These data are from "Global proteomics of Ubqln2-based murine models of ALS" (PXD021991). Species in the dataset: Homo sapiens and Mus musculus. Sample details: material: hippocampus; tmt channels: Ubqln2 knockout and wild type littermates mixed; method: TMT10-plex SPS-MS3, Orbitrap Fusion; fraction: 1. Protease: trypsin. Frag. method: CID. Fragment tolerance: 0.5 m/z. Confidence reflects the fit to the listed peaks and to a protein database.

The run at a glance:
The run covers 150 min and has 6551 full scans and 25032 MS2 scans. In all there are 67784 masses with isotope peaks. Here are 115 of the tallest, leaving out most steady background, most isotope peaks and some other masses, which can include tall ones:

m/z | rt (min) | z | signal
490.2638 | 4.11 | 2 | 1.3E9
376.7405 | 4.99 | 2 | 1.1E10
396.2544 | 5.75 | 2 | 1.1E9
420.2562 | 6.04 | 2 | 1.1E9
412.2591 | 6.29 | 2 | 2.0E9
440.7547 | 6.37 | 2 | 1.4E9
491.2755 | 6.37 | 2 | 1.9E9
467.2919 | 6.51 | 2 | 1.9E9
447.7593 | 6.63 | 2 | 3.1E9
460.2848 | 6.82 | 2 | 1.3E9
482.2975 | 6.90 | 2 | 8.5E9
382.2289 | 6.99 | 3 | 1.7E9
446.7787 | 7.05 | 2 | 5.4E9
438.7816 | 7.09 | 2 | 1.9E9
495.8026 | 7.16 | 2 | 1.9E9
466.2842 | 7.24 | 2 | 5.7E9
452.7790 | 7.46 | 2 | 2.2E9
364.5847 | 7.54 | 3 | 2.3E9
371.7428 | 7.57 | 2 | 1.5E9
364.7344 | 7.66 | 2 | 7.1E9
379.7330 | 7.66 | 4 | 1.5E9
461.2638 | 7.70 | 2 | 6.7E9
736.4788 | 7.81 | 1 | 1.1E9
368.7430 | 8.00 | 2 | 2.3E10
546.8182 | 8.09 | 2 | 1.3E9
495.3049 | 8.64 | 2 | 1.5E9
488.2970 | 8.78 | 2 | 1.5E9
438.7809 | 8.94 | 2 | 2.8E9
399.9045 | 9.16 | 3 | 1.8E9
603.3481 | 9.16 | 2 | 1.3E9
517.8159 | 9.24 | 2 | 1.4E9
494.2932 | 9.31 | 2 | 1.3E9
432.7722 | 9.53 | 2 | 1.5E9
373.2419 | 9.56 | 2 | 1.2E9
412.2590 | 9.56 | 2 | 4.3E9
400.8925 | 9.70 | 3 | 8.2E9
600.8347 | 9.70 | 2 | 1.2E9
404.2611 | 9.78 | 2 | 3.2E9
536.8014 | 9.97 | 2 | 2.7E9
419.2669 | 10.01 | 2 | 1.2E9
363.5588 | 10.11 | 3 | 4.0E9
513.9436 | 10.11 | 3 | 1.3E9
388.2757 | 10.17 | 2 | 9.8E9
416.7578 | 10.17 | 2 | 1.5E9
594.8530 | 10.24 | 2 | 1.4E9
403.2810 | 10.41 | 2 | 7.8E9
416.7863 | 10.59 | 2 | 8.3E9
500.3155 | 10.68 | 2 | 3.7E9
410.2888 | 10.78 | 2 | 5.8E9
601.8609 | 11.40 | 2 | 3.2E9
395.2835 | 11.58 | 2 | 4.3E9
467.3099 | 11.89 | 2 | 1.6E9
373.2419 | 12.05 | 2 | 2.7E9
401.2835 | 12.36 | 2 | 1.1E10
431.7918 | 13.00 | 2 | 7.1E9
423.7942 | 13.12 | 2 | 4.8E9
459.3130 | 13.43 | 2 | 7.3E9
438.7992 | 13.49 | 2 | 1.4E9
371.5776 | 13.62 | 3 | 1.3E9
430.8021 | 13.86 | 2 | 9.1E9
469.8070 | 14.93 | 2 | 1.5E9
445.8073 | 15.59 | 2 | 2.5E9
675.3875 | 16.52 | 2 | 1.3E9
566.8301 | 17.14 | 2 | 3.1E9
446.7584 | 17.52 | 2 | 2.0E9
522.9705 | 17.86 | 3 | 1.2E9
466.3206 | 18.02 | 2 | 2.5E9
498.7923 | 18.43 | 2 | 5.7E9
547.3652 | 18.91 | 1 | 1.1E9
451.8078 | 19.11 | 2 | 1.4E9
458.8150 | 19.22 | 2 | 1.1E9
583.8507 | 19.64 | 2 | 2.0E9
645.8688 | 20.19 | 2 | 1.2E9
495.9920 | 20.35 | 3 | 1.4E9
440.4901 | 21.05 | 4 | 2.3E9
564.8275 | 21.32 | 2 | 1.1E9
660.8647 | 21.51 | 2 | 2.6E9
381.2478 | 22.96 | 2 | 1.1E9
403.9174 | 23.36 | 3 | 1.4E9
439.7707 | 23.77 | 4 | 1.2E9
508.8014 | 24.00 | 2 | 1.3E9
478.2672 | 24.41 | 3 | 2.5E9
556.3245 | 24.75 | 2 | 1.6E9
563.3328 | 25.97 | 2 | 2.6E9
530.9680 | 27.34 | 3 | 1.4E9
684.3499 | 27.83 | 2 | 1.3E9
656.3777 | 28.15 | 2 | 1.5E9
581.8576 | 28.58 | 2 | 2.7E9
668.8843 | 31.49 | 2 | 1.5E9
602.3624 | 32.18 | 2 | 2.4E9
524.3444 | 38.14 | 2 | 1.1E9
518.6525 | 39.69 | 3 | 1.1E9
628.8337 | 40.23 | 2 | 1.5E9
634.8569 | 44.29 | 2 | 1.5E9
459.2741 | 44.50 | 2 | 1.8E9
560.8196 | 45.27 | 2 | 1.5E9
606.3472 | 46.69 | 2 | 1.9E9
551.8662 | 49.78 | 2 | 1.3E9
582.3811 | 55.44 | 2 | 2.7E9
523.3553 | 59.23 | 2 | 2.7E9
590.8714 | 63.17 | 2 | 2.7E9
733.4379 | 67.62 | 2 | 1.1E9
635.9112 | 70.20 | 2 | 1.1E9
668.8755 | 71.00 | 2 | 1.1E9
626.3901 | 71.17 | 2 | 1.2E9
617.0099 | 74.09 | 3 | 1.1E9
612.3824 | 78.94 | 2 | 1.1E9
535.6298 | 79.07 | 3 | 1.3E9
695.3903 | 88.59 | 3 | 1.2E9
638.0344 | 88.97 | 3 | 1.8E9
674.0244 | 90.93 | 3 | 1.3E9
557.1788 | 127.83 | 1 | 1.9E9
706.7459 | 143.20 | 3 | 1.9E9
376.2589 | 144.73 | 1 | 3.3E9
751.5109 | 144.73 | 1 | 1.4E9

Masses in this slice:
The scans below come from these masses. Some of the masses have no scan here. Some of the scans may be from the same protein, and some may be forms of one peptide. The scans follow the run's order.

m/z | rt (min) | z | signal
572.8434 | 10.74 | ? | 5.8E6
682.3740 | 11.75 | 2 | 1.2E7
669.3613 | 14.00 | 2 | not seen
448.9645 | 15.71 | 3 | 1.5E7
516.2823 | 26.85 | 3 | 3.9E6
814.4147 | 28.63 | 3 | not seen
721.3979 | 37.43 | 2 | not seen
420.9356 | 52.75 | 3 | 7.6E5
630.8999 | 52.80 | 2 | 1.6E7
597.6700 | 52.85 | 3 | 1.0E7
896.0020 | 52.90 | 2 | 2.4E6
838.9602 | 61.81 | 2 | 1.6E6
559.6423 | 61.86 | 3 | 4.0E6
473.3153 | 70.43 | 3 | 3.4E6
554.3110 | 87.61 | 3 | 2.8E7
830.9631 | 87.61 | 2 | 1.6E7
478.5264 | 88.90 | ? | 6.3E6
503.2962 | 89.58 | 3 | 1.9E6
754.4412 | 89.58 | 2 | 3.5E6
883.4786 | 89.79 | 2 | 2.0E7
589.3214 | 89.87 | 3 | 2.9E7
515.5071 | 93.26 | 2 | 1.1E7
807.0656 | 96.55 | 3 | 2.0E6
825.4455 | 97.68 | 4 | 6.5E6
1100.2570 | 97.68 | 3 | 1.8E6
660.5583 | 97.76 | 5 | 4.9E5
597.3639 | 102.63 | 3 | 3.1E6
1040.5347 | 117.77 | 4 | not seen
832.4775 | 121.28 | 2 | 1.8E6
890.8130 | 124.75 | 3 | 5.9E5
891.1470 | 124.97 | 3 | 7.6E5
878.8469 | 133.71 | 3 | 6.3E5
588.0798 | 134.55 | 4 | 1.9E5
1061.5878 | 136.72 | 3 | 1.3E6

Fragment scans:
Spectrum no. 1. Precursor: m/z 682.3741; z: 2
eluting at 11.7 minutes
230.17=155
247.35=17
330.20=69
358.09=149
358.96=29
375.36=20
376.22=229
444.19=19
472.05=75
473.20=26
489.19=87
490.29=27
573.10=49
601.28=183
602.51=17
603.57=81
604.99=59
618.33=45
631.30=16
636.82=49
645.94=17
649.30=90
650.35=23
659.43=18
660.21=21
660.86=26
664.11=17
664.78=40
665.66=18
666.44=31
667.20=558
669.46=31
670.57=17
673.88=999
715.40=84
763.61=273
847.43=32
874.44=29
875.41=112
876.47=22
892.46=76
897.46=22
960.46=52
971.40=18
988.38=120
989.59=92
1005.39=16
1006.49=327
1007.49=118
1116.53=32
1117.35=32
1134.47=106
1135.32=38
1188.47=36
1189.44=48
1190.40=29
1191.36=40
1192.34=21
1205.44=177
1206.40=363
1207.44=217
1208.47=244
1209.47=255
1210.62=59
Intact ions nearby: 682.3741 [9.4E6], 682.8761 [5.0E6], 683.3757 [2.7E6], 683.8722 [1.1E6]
Fragment matches: 376.22 = y1 +K[+229.1629]; 489.19 = y2 +L; 649.30 = y3 +C[+57.0215]; 763.61 = y4 +N; 892.46 = y5 +E; 1006.49 = y6 +N; 358.09 = b1 +[+229.1629]-Q; 601.28 = b3 +NE; 715.40 = b4 +N; 875.41 = b5 +C[+57.0215]; 988.38 = b6 +L; 631.30 = y3-H2O; 874.44 = y5-H2O; 971.40 = b6-NH3; 330.20 = a1; 444.19 = a2; 847.43 = a5; 960.46 = a6; 358.96 = b1 isotope; 490.29 = y2 isotope; 650.35 = y3 isotope; 876.47 = b5 isotope; 1007.49 = y6 isotope
Possible identities:
* [+229.1629]-QNENC[+57.0215]LK[+229.1629]	near certain

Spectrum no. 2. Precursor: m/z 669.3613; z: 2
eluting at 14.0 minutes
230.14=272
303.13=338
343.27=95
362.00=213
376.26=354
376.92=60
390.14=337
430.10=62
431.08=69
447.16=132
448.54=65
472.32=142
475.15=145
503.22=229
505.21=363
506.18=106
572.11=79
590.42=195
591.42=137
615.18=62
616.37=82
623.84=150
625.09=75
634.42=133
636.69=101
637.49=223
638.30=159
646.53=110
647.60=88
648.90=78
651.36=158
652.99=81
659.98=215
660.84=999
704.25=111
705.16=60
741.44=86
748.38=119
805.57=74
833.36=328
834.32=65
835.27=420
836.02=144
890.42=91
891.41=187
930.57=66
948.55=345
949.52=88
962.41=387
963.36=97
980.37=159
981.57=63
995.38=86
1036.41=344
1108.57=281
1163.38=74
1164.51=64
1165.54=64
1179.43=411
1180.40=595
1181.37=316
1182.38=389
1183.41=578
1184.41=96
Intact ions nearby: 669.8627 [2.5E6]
Fragment matches: 376.26 = y1 +K[+229.1629]; 505.21 = y2 +E; 634.42 = y3 +E; 748.38 = y4 +N; 835.27 = y5 +S; 948.55 = y6 +L; 390.14 = b1 +[+229.1629]-C[+57.0215]; 503.22 = b2 +L; 590.42 = b3 +S; 704.25 = b4 +N; 833.36 = b5 +E; 962.41 = b6 +E; 616.37 = y3-H2O; 930.57 = y6-H2O; 475.15 = a2; 506.18 = y2 isotope; 705.16 = b4 isotope; 834.32 = b5 isotope; 949.52 = y6 isotope; 963.36 = b6 isotope
Possible identities:
* [+229.1629]-C[+57.0215]LSNEEK[+229.1629]	near certain

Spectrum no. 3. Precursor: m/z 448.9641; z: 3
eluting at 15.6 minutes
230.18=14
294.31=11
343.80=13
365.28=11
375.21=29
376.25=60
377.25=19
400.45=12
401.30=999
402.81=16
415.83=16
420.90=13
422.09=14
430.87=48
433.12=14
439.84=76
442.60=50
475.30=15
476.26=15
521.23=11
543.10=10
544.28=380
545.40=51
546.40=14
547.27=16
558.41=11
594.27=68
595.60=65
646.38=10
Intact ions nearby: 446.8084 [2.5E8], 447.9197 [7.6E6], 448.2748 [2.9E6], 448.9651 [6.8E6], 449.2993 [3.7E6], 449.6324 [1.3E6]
Fragment matches: no ion series assigned
Possible identities: no peptide assigned

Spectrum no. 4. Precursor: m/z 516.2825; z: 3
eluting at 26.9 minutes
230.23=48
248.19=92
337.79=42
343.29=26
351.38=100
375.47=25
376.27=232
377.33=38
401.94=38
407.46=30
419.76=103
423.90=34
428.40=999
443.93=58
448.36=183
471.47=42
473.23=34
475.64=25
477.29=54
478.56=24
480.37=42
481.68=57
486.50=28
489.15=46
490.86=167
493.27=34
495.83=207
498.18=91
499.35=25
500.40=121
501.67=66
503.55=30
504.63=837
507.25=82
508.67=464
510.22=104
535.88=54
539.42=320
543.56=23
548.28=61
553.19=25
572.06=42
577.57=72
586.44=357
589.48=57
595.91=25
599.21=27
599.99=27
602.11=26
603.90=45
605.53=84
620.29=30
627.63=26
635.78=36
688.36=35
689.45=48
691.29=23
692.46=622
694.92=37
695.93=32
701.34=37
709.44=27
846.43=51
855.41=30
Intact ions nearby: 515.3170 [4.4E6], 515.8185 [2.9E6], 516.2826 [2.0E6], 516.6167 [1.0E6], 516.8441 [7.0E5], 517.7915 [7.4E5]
Fragment matches: 376.27 = y1 +K[+229.1629]; 351.38 = y4++ +PDI; 428.40 = y6++ +PG; 504.63 = b2 +[+229.1629]-NC[+57.0215]; 692.46 = b4 +ST; 846.43 = b6 +PG; 586.44 = b9++ +PDI; 377.33 = y1 isotope
Possible identities:
* [+229.1629]-NC[+57.0215]STPGPDIK[+229.1629]	near certain

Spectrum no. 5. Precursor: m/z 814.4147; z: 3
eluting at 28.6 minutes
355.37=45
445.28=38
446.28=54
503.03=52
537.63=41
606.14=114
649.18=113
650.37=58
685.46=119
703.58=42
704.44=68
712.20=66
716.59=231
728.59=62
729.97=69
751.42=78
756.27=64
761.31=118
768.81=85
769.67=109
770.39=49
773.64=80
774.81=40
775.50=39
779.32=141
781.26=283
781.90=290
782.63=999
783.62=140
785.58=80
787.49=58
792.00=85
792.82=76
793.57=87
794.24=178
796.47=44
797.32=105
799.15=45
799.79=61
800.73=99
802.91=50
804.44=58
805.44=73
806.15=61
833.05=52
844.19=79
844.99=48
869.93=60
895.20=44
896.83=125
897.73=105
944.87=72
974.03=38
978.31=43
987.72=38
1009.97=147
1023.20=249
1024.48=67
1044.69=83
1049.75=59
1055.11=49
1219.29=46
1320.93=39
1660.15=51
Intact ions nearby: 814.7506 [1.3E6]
Fragment matches: no ion series assigned
Possible identities: unidentified

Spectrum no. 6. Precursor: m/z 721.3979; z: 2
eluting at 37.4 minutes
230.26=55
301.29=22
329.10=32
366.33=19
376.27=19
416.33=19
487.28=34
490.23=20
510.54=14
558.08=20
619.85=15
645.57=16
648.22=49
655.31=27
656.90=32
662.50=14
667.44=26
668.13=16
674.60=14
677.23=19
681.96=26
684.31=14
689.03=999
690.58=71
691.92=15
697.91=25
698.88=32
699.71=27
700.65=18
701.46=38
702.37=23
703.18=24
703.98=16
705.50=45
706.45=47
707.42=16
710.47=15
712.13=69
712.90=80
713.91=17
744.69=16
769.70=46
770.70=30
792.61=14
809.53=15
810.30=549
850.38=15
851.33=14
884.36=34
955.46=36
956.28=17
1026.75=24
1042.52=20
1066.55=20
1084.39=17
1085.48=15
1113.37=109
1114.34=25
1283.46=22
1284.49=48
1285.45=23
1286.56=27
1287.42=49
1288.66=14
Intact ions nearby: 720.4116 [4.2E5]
Fragment matches: 490.23 = y2 +NK[+229.1629]; 884.36 = y5 +C[+57.0215]SF; 955.46 = y6 +A; 1113.37 = y8 +SA; 329.10 = b1 +[+229.1629]-V; 487.28 = b3 +SA; 706.45 = y4-H2O; 301.29 = a1; 707.42 = y4-H2O isotope; 956.28 = y6 isotope; 1114.34 = y8 isotope
Possible identities:
* [+229.1629]-VSAAC[+57.0215]SFNK[+229.1629]	very likely

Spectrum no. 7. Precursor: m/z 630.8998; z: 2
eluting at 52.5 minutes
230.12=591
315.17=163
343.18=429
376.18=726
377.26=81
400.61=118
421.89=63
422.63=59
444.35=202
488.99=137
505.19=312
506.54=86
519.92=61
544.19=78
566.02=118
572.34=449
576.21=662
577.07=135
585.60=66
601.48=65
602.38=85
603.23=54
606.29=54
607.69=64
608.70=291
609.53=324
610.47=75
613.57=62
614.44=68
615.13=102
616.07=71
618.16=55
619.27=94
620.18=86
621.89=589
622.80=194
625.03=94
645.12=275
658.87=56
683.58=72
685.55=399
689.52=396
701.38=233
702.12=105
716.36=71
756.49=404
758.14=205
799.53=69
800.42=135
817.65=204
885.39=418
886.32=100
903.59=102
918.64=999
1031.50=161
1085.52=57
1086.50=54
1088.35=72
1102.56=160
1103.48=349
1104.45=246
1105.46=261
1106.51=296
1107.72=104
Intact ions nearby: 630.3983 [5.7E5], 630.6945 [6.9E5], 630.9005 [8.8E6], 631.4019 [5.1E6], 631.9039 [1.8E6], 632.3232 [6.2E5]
Fragment matches: 376.18 = y1 +K[+229.1629]; 505.19 = y2 +E; 576.21 = y3 +A; 689.52 = y4 +L; 817.65 = y5 +Q; 918.64 = y6 +T; 343.18 = b1 +[+229.1629]-L; 444.35 = b2 +T; 572.34 = b3 +Q; 685.55 = b4 +L; 756.49 = b5 +A; 885.39 = b6 +E; 799.53 = y5-H2O; 800.42 = y5-NH3; 315.17 = a1; 544.19 = a3; 621.89 = parent-H2O++; 377.26 = y1 isotope; 577.07 = y3 isotope; 886.32 = b6 isotope
Possible identities:
* [+229.1629]-LTQLAEK[+229.1629]	very likely
* [+229.1629]-ITQLAEK[+229.1629]	long shot
Leucine and isoleucine cannot be told apart here.

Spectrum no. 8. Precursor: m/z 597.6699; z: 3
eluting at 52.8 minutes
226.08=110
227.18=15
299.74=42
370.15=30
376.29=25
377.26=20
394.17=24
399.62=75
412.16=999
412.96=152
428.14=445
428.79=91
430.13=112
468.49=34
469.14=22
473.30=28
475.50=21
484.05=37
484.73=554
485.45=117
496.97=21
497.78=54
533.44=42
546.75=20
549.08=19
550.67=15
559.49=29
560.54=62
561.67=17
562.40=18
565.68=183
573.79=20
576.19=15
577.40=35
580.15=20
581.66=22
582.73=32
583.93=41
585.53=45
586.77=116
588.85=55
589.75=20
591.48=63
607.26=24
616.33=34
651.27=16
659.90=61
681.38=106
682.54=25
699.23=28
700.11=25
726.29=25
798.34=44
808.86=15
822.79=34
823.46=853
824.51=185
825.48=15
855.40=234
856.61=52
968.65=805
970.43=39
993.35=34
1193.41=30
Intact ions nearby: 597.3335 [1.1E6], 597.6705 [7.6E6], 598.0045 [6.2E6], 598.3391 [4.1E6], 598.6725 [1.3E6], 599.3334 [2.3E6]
Fragment matches: 430.13 = y4; 299.74 = y6++ +PA; 726.29 = y7 +Q; 823.46 = y8 +P; 412.16 = y8++; 993.35 = y10 +GL; 469.14 = b3 +[+229.1629]-APA; 699.23 = b5 +TE; 798.34 = b6 +V; 855.40 = b7 +G; 428.14 = b7++; 968.65 = b8 +L; 484.73 = b8++; 533.44 = b9++ +P; 370.15 = a2; 681.38 = b12++ or b5-H2O; 824.51 = y8 isotope
Possible identities:
* [+229.1629]-APATEVGLPQPAPSAR	near certain

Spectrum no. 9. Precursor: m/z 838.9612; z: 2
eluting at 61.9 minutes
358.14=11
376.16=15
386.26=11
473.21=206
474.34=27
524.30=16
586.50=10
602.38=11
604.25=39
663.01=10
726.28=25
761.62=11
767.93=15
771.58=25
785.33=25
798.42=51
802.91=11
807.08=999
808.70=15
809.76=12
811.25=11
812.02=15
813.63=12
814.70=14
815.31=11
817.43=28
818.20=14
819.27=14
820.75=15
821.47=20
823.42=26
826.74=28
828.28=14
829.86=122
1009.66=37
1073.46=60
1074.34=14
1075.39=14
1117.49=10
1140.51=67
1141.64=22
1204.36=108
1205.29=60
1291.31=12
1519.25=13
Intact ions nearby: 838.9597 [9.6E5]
Fragment matches: 376.16 = y1 +K[+229.1629]; 1073.46 = y7; 604.25 = b4; 815.31 = b6 +PN; 798.42 = b6-NH3; 473.21 = b3 or y2; 1204.36 = b9 or y8; 829.86 = parent-H2O++; 1074.34 = y7 isotope
Possible identities:
* [+229.1629]-GVSMPNM[+15.9949]LEPK[+229.1629]	near certain

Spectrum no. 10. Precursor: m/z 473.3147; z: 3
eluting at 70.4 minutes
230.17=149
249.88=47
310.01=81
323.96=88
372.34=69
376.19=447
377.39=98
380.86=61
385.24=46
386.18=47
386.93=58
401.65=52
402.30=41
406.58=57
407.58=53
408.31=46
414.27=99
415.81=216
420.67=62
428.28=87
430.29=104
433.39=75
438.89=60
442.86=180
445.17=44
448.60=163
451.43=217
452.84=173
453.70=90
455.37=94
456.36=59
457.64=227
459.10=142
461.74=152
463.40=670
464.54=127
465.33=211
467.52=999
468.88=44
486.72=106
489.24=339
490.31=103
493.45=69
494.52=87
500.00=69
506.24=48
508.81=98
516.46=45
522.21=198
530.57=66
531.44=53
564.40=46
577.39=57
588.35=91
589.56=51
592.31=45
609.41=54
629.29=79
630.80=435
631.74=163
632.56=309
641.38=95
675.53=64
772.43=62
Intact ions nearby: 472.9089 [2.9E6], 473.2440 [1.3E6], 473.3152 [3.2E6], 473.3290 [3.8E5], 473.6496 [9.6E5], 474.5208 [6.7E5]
Fragment matches: 376.19 = y1 +K[+229.1629]; 489.24 = y2 +I; 588.35 = y3 +V; 675.53 = y4 +S; 772.43 = y5 +P; 386.93 = y5++; 386.18 = b1 +[+229.1629]-R; 323.96 = b3++ +IF; 372.34 = b4++ +P; 415.81 = b5++ +S; 465.33 = b6++ +V; 522.21 = b7++ +I; 467.52 = parent-H2O+++; 490.31 = y2 isotope
Possible identities:
* [+229.1629]-RIFPSVIK[+229.1629]	near certain

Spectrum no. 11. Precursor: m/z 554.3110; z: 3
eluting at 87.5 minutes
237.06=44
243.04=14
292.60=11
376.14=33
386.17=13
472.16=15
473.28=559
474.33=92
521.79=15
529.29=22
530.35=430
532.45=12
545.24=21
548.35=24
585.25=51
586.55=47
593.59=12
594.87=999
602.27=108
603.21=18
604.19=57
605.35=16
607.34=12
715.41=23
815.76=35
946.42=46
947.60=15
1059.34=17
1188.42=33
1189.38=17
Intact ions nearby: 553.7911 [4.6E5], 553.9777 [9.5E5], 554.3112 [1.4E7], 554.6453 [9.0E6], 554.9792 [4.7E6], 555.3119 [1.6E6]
Fragment matches: 376.14 = y1 +K[+229.1629]; 602.27 = y3 +EP; 715.41 = y4 +L; 529.29 = y7++ +PNM; 386.17 = b2 +[+229.1629]-GV; 604.19 = b4 +SM; 946.42 = b7 +PNM; 530.35 = b8++ +L; 585.25 = y3-NH3; 473.28 = y2 or b3; 594.87 = y8++ or b9++; 548.35 = parent-H2O+++; 603.21 = y3 isotope; 605.35 = b4 isotope; 947.60 = b7 isotope
Possible identities:
* [+229.1629]-GVSMPNMLEPK[+229.1629]	near certain

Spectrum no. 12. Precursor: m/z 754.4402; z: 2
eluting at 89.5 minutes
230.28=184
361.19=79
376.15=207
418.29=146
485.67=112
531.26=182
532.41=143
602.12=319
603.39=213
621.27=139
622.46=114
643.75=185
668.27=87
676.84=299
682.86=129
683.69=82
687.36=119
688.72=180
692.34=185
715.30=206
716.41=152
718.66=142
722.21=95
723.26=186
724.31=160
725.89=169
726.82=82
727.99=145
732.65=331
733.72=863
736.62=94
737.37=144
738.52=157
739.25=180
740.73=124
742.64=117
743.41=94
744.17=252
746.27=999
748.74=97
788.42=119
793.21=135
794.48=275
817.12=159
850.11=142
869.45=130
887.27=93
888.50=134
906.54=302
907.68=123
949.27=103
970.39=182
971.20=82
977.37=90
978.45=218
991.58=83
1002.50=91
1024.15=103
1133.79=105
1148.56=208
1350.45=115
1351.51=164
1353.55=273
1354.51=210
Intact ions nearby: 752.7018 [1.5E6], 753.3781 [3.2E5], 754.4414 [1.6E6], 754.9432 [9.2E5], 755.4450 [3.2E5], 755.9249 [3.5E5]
Fragment matches: 376.15 = y1 +K[+229.1629]; 621.27 = y3 +MN; 692.34 = y4 +A; 793.21 = y5 +T; 906.54 = y6 +L; 977.37 = y7 +A; 361.19 = b1 +[+229.1629]-M; 418.29 = b2 +G; 531.26 = b3 +L; 602.12 = b4 +A; 715.30 = b5 +L; 887.27 = b7 +TA; 869.45 = b7-H2O; 746.27 = parent-NH3++; 907.68 = y6 isotope
Possible identities:
* [+229.1629]-MGLALTAMNK[+229.1629]	near certain

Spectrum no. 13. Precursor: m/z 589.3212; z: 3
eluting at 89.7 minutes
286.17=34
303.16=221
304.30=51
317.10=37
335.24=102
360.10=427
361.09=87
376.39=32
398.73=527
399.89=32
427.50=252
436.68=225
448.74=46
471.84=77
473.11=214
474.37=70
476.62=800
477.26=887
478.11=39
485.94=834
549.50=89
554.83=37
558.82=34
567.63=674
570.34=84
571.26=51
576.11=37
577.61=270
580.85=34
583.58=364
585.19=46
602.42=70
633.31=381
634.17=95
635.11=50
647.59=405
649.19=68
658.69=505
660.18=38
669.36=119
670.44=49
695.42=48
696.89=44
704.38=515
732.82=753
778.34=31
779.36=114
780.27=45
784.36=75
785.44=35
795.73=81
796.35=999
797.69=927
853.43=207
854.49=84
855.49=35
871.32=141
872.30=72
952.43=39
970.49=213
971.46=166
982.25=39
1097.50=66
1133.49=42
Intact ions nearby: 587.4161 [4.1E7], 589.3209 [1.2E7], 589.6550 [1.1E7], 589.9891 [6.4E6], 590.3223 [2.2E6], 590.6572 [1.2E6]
Fragment matches: 303.16 = y2 +QR; 360.10 = y3 +G; 473.11 = y4 +I; 633.31 = y5 +C[+57.0215]; 317.10 = y5++; 398.73 = y6++ +Y; 1097.50 = y9 +DSV; 549.50 = y9++; 570.34 = b3 +[+229.1629]-VQL; 669.36 = b4 +V; 335.24 = b4++; 784.36 = b5 +D; 871.32 = b6 +S; 436.68 = b6++; 970.49 = b7 +V; 485.94 = b7++; 1133.49 = b8 +Y; 567.63 = b8++; 647.59 = b9++ +C[+57.0215]; 732.82 = b11++ +IG; 779.36 = y6-NH3; 853.43 = b6-H2O; 427.50 = b6-H2O++; 476.62 = b7-H2O++; 796.35 = y6 or b12++; 583.58 = parent-H2O+++; 361.09 = y3 isotope; 634.17 = y5 isotope; 670.44 = b4 isotope; 780.27 = y6-NH3 isotope; 785.44 = b5 isotope; 854.49 = b6-H2O isotope; 872.30 = b6 isotope; 971.46 = b7 isotope
Possible identities:
* [+229.1629]-VQLVDSVYC[+57.0215]IGQR	near certain

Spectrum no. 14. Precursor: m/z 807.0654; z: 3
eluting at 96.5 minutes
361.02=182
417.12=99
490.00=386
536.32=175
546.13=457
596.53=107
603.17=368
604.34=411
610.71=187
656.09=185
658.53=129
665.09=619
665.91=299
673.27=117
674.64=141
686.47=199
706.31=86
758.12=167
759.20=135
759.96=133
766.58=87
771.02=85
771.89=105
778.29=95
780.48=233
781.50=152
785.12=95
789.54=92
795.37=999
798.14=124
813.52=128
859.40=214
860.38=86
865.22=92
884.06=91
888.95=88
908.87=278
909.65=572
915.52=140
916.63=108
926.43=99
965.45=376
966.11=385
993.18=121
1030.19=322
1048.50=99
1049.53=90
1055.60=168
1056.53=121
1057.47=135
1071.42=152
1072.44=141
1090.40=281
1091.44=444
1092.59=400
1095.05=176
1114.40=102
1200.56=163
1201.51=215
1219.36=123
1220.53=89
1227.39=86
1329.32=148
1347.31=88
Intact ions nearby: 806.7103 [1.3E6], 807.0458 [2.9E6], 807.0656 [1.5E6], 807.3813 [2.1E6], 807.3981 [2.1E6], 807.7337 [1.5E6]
Fragment matches: 361.02 = y3 +EGR; 490.00 = y4 +E; 603.17 = y5 +L; 1048.50 = y9; 1219.36 = y12 +GGG; 674.64 = y13++ +E; 604.34 = b3 +[+229.1629]-TC[+57.0215]L; 915.52 = b6 +PTL; 1071.42 = b8 +GV; 1200.56 = b9 +E; 686.47 = b12++ +GGG; 766.58 = b13++ +C[+57.0215]; 859.40 = b15++ +EG; 1030.19 = b18++ +VLE; 908.87 = b16++ or y18++; 965.45 = b17++ or y19++; 1220.53 = y12 isotope
Possible identities:
* [+229.1629]-TC[+57.0215]LPTLGVEGGGC[+57.0215]EGVLEEGR	near certain

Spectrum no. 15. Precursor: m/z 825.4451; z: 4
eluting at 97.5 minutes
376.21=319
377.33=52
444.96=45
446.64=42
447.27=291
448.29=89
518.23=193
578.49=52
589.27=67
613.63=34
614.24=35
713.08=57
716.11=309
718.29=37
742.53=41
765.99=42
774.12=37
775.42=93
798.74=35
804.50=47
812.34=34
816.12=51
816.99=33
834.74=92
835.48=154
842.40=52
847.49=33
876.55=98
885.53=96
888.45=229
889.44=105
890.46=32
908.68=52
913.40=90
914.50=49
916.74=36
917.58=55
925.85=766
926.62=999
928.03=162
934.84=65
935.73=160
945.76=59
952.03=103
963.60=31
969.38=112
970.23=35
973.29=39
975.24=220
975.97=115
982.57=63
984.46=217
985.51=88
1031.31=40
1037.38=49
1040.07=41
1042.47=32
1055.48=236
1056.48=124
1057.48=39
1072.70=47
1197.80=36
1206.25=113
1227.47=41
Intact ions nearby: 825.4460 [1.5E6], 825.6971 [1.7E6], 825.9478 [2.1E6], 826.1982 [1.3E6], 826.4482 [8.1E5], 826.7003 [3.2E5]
Fragment matches: 376.21 = y1 +K[+229.1629]; 447.27 = y2 +A; 518.23 = y3 +A; 589.27 = y4 +A; 718.29 = y5 +E; 847.49 = y6 +E; 716.11 = y12++; 816.12 = y14++ +TV; 908.68 = y16++ +NA; 1072.70 = y19++ +AQE; 1206.25 = y22++ +PGL; 775.42 = b6; 888.45 = b7 +L; 1042.47 = b9 +PG; 834.74 = b15++; 885.53 = b16++ +T; 1040.07 = b19++ +VPI; 876.55 = b16-H2O++; 925.85 = b17-H2O++; 377.33 = y1 isotope; 448.29 = y2 isotope; 889.44 = b7 isotope
Possible identities:
* [+229.1629]-GTTSAQLPGLAQENATVPIASSQEEAAAK[+229.1629]	near certain

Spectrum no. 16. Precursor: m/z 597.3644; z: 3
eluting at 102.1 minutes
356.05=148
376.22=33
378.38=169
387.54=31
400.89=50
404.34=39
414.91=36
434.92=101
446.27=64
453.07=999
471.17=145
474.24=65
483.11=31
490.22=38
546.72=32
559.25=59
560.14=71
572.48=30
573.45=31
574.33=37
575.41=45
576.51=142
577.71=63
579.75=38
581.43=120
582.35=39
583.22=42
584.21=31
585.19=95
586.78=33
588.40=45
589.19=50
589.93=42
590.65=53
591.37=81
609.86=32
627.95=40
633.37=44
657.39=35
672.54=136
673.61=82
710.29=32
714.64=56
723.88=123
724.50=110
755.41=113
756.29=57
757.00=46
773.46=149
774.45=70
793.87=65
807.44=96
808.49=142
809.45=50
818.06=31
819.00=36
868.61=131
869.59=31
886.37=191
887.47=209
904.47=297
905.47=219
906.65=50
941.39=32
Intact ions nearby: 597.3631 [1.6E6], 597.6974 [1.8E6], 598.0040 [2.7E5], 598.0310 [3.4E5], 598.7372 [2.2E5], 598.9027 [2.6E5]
Fragment matches: 474.24 = y4; 807.44 = y7 +PHV; 404.34 = y7++; 904.47 = y8 +P; 453.07 = y8++; 446.27 = b2 +[+229.1629]-TD; 559.25 = b3 +L; 773.46 = b5 +IT; 886.37 = b6 +L; 808.49 = b13++; 887.47 = y8-NH3; 755.41 = b5-H2O; 591.37 = parent-H2O+++; 756.29 = b5-H2O isotope; 774.45 = b5 isotope; 905.47 = y8 isotope
Possible identities:
* [+229.1629]-TDLITLPPHVTVVR	near certain

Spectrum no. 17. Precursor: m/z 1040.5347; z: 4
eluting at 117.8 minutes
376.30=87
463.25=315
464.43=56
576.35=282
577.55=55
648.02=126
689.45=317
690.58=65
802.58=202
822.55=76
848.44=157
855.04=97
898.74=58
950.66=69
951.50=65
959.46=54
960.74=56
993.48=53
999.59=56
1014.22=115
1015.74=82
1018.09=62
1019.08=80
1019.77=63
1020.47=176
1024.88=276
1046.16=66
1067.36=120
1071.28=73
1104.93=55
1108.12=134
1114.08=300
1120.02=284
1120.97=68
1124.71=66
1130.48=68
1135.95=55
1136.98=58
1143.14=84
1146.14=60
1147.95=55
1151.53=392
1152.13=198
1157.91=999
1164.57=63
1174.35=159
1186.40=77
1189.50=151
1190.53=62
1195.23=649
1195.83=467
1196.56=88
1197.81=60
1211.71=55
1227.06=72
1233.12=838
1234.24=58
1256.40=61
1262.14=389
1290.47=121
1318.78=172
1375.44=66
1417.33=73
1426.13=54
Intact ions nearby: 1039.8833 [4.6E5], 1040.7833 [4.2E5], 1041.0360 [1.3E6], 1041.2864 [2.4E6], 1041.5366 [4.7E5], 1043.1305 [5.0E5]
Fragment matches: 376.30 = y1 +K[+229.1629]; 463.25 = y2 +S; 576.35 = y3 +I; 689.45 = y4 +L; 802.58 = y5 +L; 960.74 = y7 +GT; 1164.57 = y9 +GM[+15.9949]; 959.46 = y18++; 648.02 = b7++; 848.44 = b10++ +C[+57.0215]LQ; 1290.47 = b18++; 1318.78 = b19++ +G; 1426.13 = b22++ +GGT; 1067.36 = b26+++; 1157.91 = b29+++ +GTL; 1262.14 = b32+++ +LIS; 1195.23 = b30+++ or y22-H2O++; 1233.12 = y23++ or b31+++; 464.43 = y2 isotope; 577.55 = y3 isotope; 690.58 = y4 isotope
Possible identities:
* [+229.1629]-K[+229.1629]ESESC[+57.0215]DC[+57.0215]LQGFQLTHSLGGGTGSGM[+15.9949]GTLLISK[+229.1629]	near certain

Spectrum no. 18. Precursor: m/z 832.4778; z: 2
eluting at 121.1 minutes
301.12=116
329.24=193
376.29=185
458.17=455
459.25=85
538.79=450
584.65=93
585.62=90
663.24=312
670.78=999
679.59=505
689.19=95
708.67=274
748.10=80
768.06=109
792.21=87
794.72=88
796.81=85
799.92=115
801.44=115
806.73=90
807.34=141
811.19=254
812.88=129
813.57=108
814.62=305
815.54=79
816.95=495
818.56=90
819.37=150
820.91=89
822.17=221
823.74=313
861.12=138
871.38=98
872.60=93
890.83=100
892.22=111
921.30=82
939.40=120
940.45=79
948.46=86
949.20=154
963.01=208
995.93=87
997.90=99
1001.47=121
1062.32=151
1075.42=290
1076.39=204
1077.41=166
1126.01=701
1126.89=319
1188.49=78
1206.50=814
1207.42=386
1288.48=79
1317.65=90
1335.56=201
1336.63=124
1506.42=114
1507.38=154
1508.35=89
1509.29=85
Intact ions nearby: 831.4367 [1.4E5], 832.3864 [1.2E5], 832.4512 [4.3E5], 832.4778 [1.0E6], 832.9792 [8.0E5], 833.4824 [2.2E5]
Fragment matches: 376.29 = y1 +K[+229.1629]; 663.24 = y3 +WT; 792.21 = y4 +E; 939.40 = y5 +F; 1206.50 = y8 +PGI; 1335.56 = y9 +E; 329.24 = b1 +[+229.1629]-V; 458.17 = b2 +E; 1001.47 = b7; 1288.48 = b9 +WT; 921.30 = y5-H2O; 1188.49 = y8-H2O; 1317.65 = y9-H2O; 301.12 = a1; 823.74 = parent-H2O++; 459.25 = b2 isotope; 940.45 = y5 isotope; 1207.42 = y8 isotope; 1336.63 = y9 isotope
Possible identities:
* [+229.1629]-VEPGIFEWTK[+229.1629]	toss-up
* [+229.1629]-VEPGLFEWTK[+229.1629]	toss-up
Leucine and isoleucine cannot be told apart here.

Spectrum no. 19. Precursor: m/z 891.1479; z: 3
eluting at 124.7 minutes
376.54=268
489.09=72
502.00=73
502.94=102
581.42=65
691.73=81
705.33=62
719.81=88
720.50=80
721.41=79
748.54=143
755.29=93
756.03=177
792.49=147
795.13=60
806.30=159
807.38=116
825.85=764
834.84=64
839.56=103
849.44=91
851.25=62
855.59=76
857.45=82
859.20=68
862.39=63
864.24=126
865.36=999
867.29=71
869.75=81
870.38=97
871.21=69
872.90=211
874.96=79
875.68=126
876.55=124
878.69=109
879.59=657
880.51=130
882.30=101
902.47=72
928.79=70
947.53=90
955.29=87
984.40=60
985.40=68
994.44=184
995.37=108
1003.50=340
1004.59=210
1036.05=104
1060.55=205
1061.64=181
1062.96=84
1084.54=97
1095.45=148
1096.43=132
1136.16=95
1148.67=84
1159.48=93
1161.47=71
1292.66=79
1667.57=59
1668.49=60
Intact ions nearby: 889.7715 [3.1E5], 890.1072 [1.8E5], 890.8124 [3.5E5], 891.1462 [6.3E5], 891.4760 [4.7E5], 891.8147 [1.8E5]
Fragment matches: 705.33 = y4; 792.49 = y5 +S; 849.44 = y6 +G; 1003.50 = y8 +PG; 1060.55 = y9 +G; 1161.47 = y10 +T; 581.42 = y10++; 994.44 = b6; 1095.45 = b7 +T; 719.81 = b10++ +PVF; 755.29 = b11++ +A; 806.30 = b12++ +T; 985.40 = y8-H2O; 879.59 = y16-H2O++; 825.85 = b13-H2O++; 902.47 = b15-H2O++; 995.37 = b6 isotope; 1004.59 = y8 isotope
Possible identities:
* [+229.1629]-C[+57.0215]YQITVTPVFATGPGGSESLK[+229.1629] with an M+1 precursor	very likely
* [+229.1629]-C[+57.0215]YQ[+0.9840]ITVTPVFATGPGGSESLK[+229.1629]	long shot
A deamidated peptide is hard to tell from a heavier isotope of the unmodified one.

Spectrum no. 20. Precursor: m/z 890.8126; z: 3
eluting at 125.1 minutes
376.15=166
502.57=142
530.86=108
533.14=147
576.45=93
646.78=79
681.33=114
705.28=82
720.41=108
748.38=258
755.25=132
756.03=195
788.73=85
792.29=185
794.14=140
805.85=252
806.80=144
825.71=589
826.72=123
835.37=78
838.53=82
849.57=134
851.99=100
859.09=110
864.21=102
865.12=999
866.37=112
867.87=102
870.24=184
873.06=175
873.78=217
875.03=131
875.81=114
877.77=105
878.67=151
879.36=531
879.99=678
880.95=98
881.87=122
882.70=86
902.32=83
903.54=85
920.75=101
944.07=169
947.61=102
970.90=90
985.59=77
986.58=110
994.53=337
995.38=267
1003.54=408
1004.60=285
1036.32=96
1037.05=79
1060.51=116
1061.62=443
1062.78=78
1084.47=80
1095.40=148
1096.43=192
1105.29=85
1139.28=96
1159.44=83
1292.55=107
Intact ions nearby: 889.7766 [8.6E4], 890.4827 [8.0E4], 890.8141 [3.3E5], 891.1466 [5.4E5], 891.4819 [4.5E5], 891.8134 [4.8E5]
Fragment matches: 376.15 = y1 +K[+229.1629]; 576.45 = y3 +SL; 705.28 = y4 +E; 792.29 = y5 +S; 1003.54 = y8 +PGG; 1060.51 = y9 +G; 530.86 = y9++; 788.73 = y14++; 794.14 = b4; 994.53 = b6 +TV; 1095.40 = b7 +T; 755.25 = b11++; 805.85 = b12++ +T; 985.59 = y8-H2O; 879.36 = y16-H2O++; 825.71 = b13-H2O++; 681.33 = b3 or y12-H2O++; 1004.60 = y8 isotope
Possible identities:
* [+229.1629]-C[+57.0215]YQITVTPVFATGPGGSESLK[+229.1629]	near certain

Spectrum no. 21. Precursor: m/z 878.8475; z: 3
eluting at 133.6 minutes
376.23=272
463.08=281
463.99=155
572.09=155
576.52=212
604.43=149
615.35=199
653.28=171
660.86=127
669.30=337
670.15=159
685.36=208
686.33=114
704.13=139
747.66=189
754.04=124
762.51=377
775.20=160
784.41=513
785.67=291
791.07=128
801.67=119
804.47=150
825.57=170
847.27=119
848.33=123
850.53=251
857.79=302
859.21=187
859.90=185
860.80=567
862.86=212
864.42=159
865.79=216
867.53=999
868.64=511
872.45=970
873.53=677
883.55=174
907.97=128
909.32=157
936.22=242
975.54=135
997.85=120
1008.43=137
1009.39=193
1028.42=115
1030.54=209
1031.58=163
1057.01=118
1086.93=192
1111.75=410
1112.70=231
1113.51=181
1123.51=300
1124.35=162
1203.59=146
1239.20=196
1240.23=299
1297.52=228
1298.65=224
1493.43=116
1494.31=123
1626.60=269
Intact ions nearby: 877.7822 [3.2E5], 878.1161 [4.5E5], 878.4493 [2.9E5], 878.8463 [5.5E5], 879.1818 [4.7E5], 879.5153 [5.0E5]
Fragment matches: 376.23 = y1 +K[+229.1629]; 463.08 = y2 +S; 576.52 = y3 +L; 704.13 = y4 +Q; 775.20 = y5 +A; 872.45 = y6 +P; 1009.39 = y7 +H; 1123.51 = y8 +N; 669.30 = y10++ +TI; 762.51 = y12++ +AD; 975.54 = y16++; 572.09 = b3 +[+229.1629]-TLQ; 685.36 = b4 +L; 784.41 = b5 +V; 883.55 = b6 +V; 1111.75 = b8 +LD; 1297.52 = b10 +AD; 1030.54 = b17++; 867.53 = y14-H2O++; 804.47 = b13-H2O++; 1086.93 = b18++ or y18-H2O++; 686.33 = b4 isotope; 873.53 = y6 isotope; 1112.70 = b8 isotope; 1124.35 = y8 isotope; 1298.65 = b10 isotope
Possible identities:
* [+229.1629]-TLQLVVLDADTINHPAQLSK[+229.1629]	near certain

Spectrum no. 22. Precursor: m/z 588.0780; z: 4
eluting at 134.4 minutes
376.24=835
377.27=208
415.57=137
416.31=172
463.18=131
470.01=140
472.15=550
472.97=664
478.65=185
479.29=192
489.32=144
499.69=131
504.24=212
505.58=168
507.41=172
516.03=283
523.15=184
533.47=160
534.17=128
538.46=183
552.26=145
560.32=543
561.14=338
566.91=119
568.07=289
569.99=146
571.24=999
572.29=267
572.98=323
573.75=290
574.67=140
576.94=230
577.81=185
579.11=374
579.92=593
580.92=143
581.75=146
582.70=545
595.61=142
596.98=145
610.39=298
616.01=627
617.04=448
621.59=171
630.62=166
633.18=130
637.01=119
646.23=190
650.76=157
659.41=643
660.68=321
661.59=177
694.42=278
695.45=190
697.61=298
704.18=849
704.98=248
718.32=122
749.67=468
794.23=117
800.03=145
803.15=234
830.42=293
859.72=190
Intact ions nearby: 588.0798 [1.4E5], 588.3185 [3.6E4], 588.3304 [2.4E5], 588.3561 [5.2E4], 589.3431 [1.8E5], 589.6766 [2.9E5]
Fragment matches: 376.24 = y1 +K[+229.1629]; 504.24 = y2 +Q; 633.18 = y3 +E; 660.68 = y9++; 704.18 = y10++ +S; 830.42 = b5; 616.01 = b9++; 697.61 = b10++ +Y; 560.32 = a3; 377.27 = y1 isotope
Possible identities:
* [+229.1629]-ETQELLSEAYPILEQK[+229.1629]	near certain

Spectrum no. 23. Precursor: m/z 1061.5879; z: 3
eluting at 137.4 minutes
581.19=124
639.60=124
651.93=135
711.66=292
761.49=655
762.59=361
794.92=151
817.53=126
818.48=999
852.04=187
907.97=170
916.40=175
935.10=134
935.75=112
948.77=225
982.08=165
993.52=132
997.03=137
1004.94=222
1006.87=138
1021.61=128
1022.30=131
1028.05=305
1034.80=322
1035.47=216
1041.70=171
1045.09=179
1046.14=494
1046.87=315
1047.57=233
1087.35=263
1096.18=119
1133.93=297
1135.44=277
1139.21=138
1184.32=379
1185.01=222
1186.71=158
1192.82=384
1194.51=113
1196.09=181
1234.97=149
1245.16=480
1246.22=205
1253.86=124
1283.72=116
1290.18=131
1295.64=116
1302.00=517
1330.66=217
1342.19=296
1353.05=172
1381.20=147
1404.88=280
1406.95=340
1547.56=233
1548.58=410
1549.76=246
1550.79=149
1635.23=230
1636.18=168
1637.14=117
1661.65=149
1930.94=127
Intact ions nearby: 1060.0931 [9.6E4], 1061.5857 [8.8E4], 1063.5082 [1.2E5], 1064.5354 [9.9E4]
Fragment matches: no ion series assigned
Possible identities: not identified

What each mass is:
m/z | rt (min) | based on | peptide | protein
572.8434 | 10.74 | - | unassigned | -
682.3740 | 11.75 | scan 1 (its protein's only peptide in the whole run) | [+229.1629]-QNENC[+57.0215]LK[+229.1629] | Ano3 (rests on one peptide)
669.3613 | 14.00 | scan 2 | [+229.1629]-C[+57.0215]LSNEEK[+229.1629] | Ptprz1
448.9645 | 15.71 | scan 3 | unassigned | -
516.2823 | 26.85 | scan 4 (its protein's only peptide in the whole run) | [+229.1629]-NC[+57.0215]STPGPDIK[+229.1629] | Parg (rests on one peptide)
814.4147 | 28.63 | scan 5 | unassigned | -
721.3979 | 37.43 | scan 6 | [+229.1629]-VSAAC[+57.0215]SFNK[+229.1629] | Vezt
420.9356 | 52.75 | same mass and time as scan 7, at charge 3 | [+229.1629]-LTQLAEK[+229.1629] | Ptprz1 (or a close relative)
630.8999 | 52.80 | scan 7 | [+229.1629]-LTQLAEK[+229.1629] | Ptprz1 (or a close relative)
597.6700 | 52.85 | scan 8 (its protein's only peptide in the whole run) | [+229.1629]-APATEVGLPQPAPSAR | Prr36 (rests on one peptide)
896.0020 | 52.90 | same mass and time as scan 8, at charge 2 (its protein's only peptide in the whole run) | [+229.1629]-APATEVGLPQPAPSAR | Prr36 (rests on one peptide)
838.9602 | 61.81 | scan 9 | [+229.1629]-GVSMPNM[+15.9949]LEPK[+229.1629] | Ablim1
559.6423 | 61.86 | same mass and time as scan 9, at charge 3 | [+229.1629]-GVSMPNM[+15.9949]LEPK[+229.1629] | Ablim1
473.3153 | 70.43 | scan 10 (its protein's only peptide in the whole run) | [+229.1629]-RIFPSVIK[+229.1629] | Ubr1 (rests on one peptide)
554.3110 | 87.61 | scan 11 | [+229.1629]-GVSMPNMLEPK[+229.1629] | Ablim1
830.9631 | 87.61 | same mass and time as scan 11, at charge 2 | [+229.1629]-GVSMPNMLEPK[+229.1629] | Ablim1
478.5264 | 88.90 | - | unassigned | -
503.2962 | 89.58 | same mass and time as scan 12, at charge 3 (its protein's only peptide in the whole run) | [+229.1629]-MGLALTAMNK[+229.1629] | Sgtb (rests on one peptide)
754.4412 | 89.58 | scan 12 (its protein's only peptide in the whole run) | [+229.1629]-MGLALTAMNK[+229.1629] | Sgtb (rests on one peptide)
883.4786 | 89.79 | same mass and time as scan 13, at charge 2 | [+229.1629]-VQLVDSVYC[+57.0215]IGQR | Nck2
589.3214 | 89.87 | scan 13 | [+229.1629]-VQLVDSVYC[+57.0215]IGQR | Nck2
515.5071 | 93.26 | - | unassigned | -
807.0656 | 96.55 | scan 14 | [+229.1629]-TC[+57.0215]LPTLGVEGGGC[+57.0215]EGVLEEGR | Adgrb1
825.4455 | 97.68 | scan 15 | [+229.1629]-GTTSAQLPGLAQENATVPIASSQEEAAAK[+229.1629] | Ppp1r21
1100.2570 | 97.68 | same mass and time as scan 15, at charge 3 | [+229.1629]-GTTSAQLPGLAQENATVPIASSQEEAAAK[+229.1629] | Ppp1r21
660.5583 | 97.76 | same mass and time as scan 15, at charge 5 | [+229.1629]-GTTSAQLPGLAQENATVPIASSQEEAAAK[+229.1629] | Ppp1r21
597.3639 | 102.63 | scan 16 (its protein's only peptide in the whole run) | [+229.1629]-TDLITLPPHVTVVR | Lrrc47 (rests on one peptide)
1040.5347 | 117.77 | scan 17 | [+229.1629]-K[+229.1629]ESESC[+57.0215]DC[+57.0215]LQGFQLTHSLGGGTGSGM[+15.9949]GTLLISK[+229.1629] | Tubb2a (or a close relative)
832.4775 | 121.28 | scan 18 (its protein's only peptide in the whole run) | [+229.1629]-VEPGIFEWTK[+229.1629] (I or L uncertain) | Ubash3b (or a close relative) (rests on one peptide)
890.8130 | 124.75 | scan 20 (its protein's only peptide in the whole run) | [+229.1629]-C[+57.0215]YQITVTPVFATGPGGSESLK[+229.1629] | Il6st (rests on one peptide)
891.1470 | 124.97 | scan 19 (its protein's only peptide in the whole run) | [+229.1629]-C[+57.0215]YQITVTPVFATGPGGSESLK[+229.1629] with an M+1 precursor | Il6st (rests on one peptide)
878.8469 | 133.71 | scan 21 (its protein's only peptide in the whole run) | [+229.1629]-TLQLVVLDADTINHPAQLSK[+229.1629] | Cacnb2 (rests on one peptide)
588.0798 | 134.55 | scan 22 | [+229.1629]-ETQELLSEAYPILEQK[+229.1629] | Vezt
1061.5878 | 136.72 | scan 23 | unassigned | -

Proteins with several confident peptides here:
- Scans 2 and 7: 2 peptides of Receptor-type tyrosine-protein phosphatase zeta (Ptprz1, B9EKR1). These scans cover residues 1766-1772 and 2155-2161 of its 2312 residues. 1 of the peptides could also come from a close relative.
- Scans 6 and 22: 2 peptides of Vezatin (Vezt, Q3ZK22). These scans cover residues 238-246 and 459-474 of its 780 residues.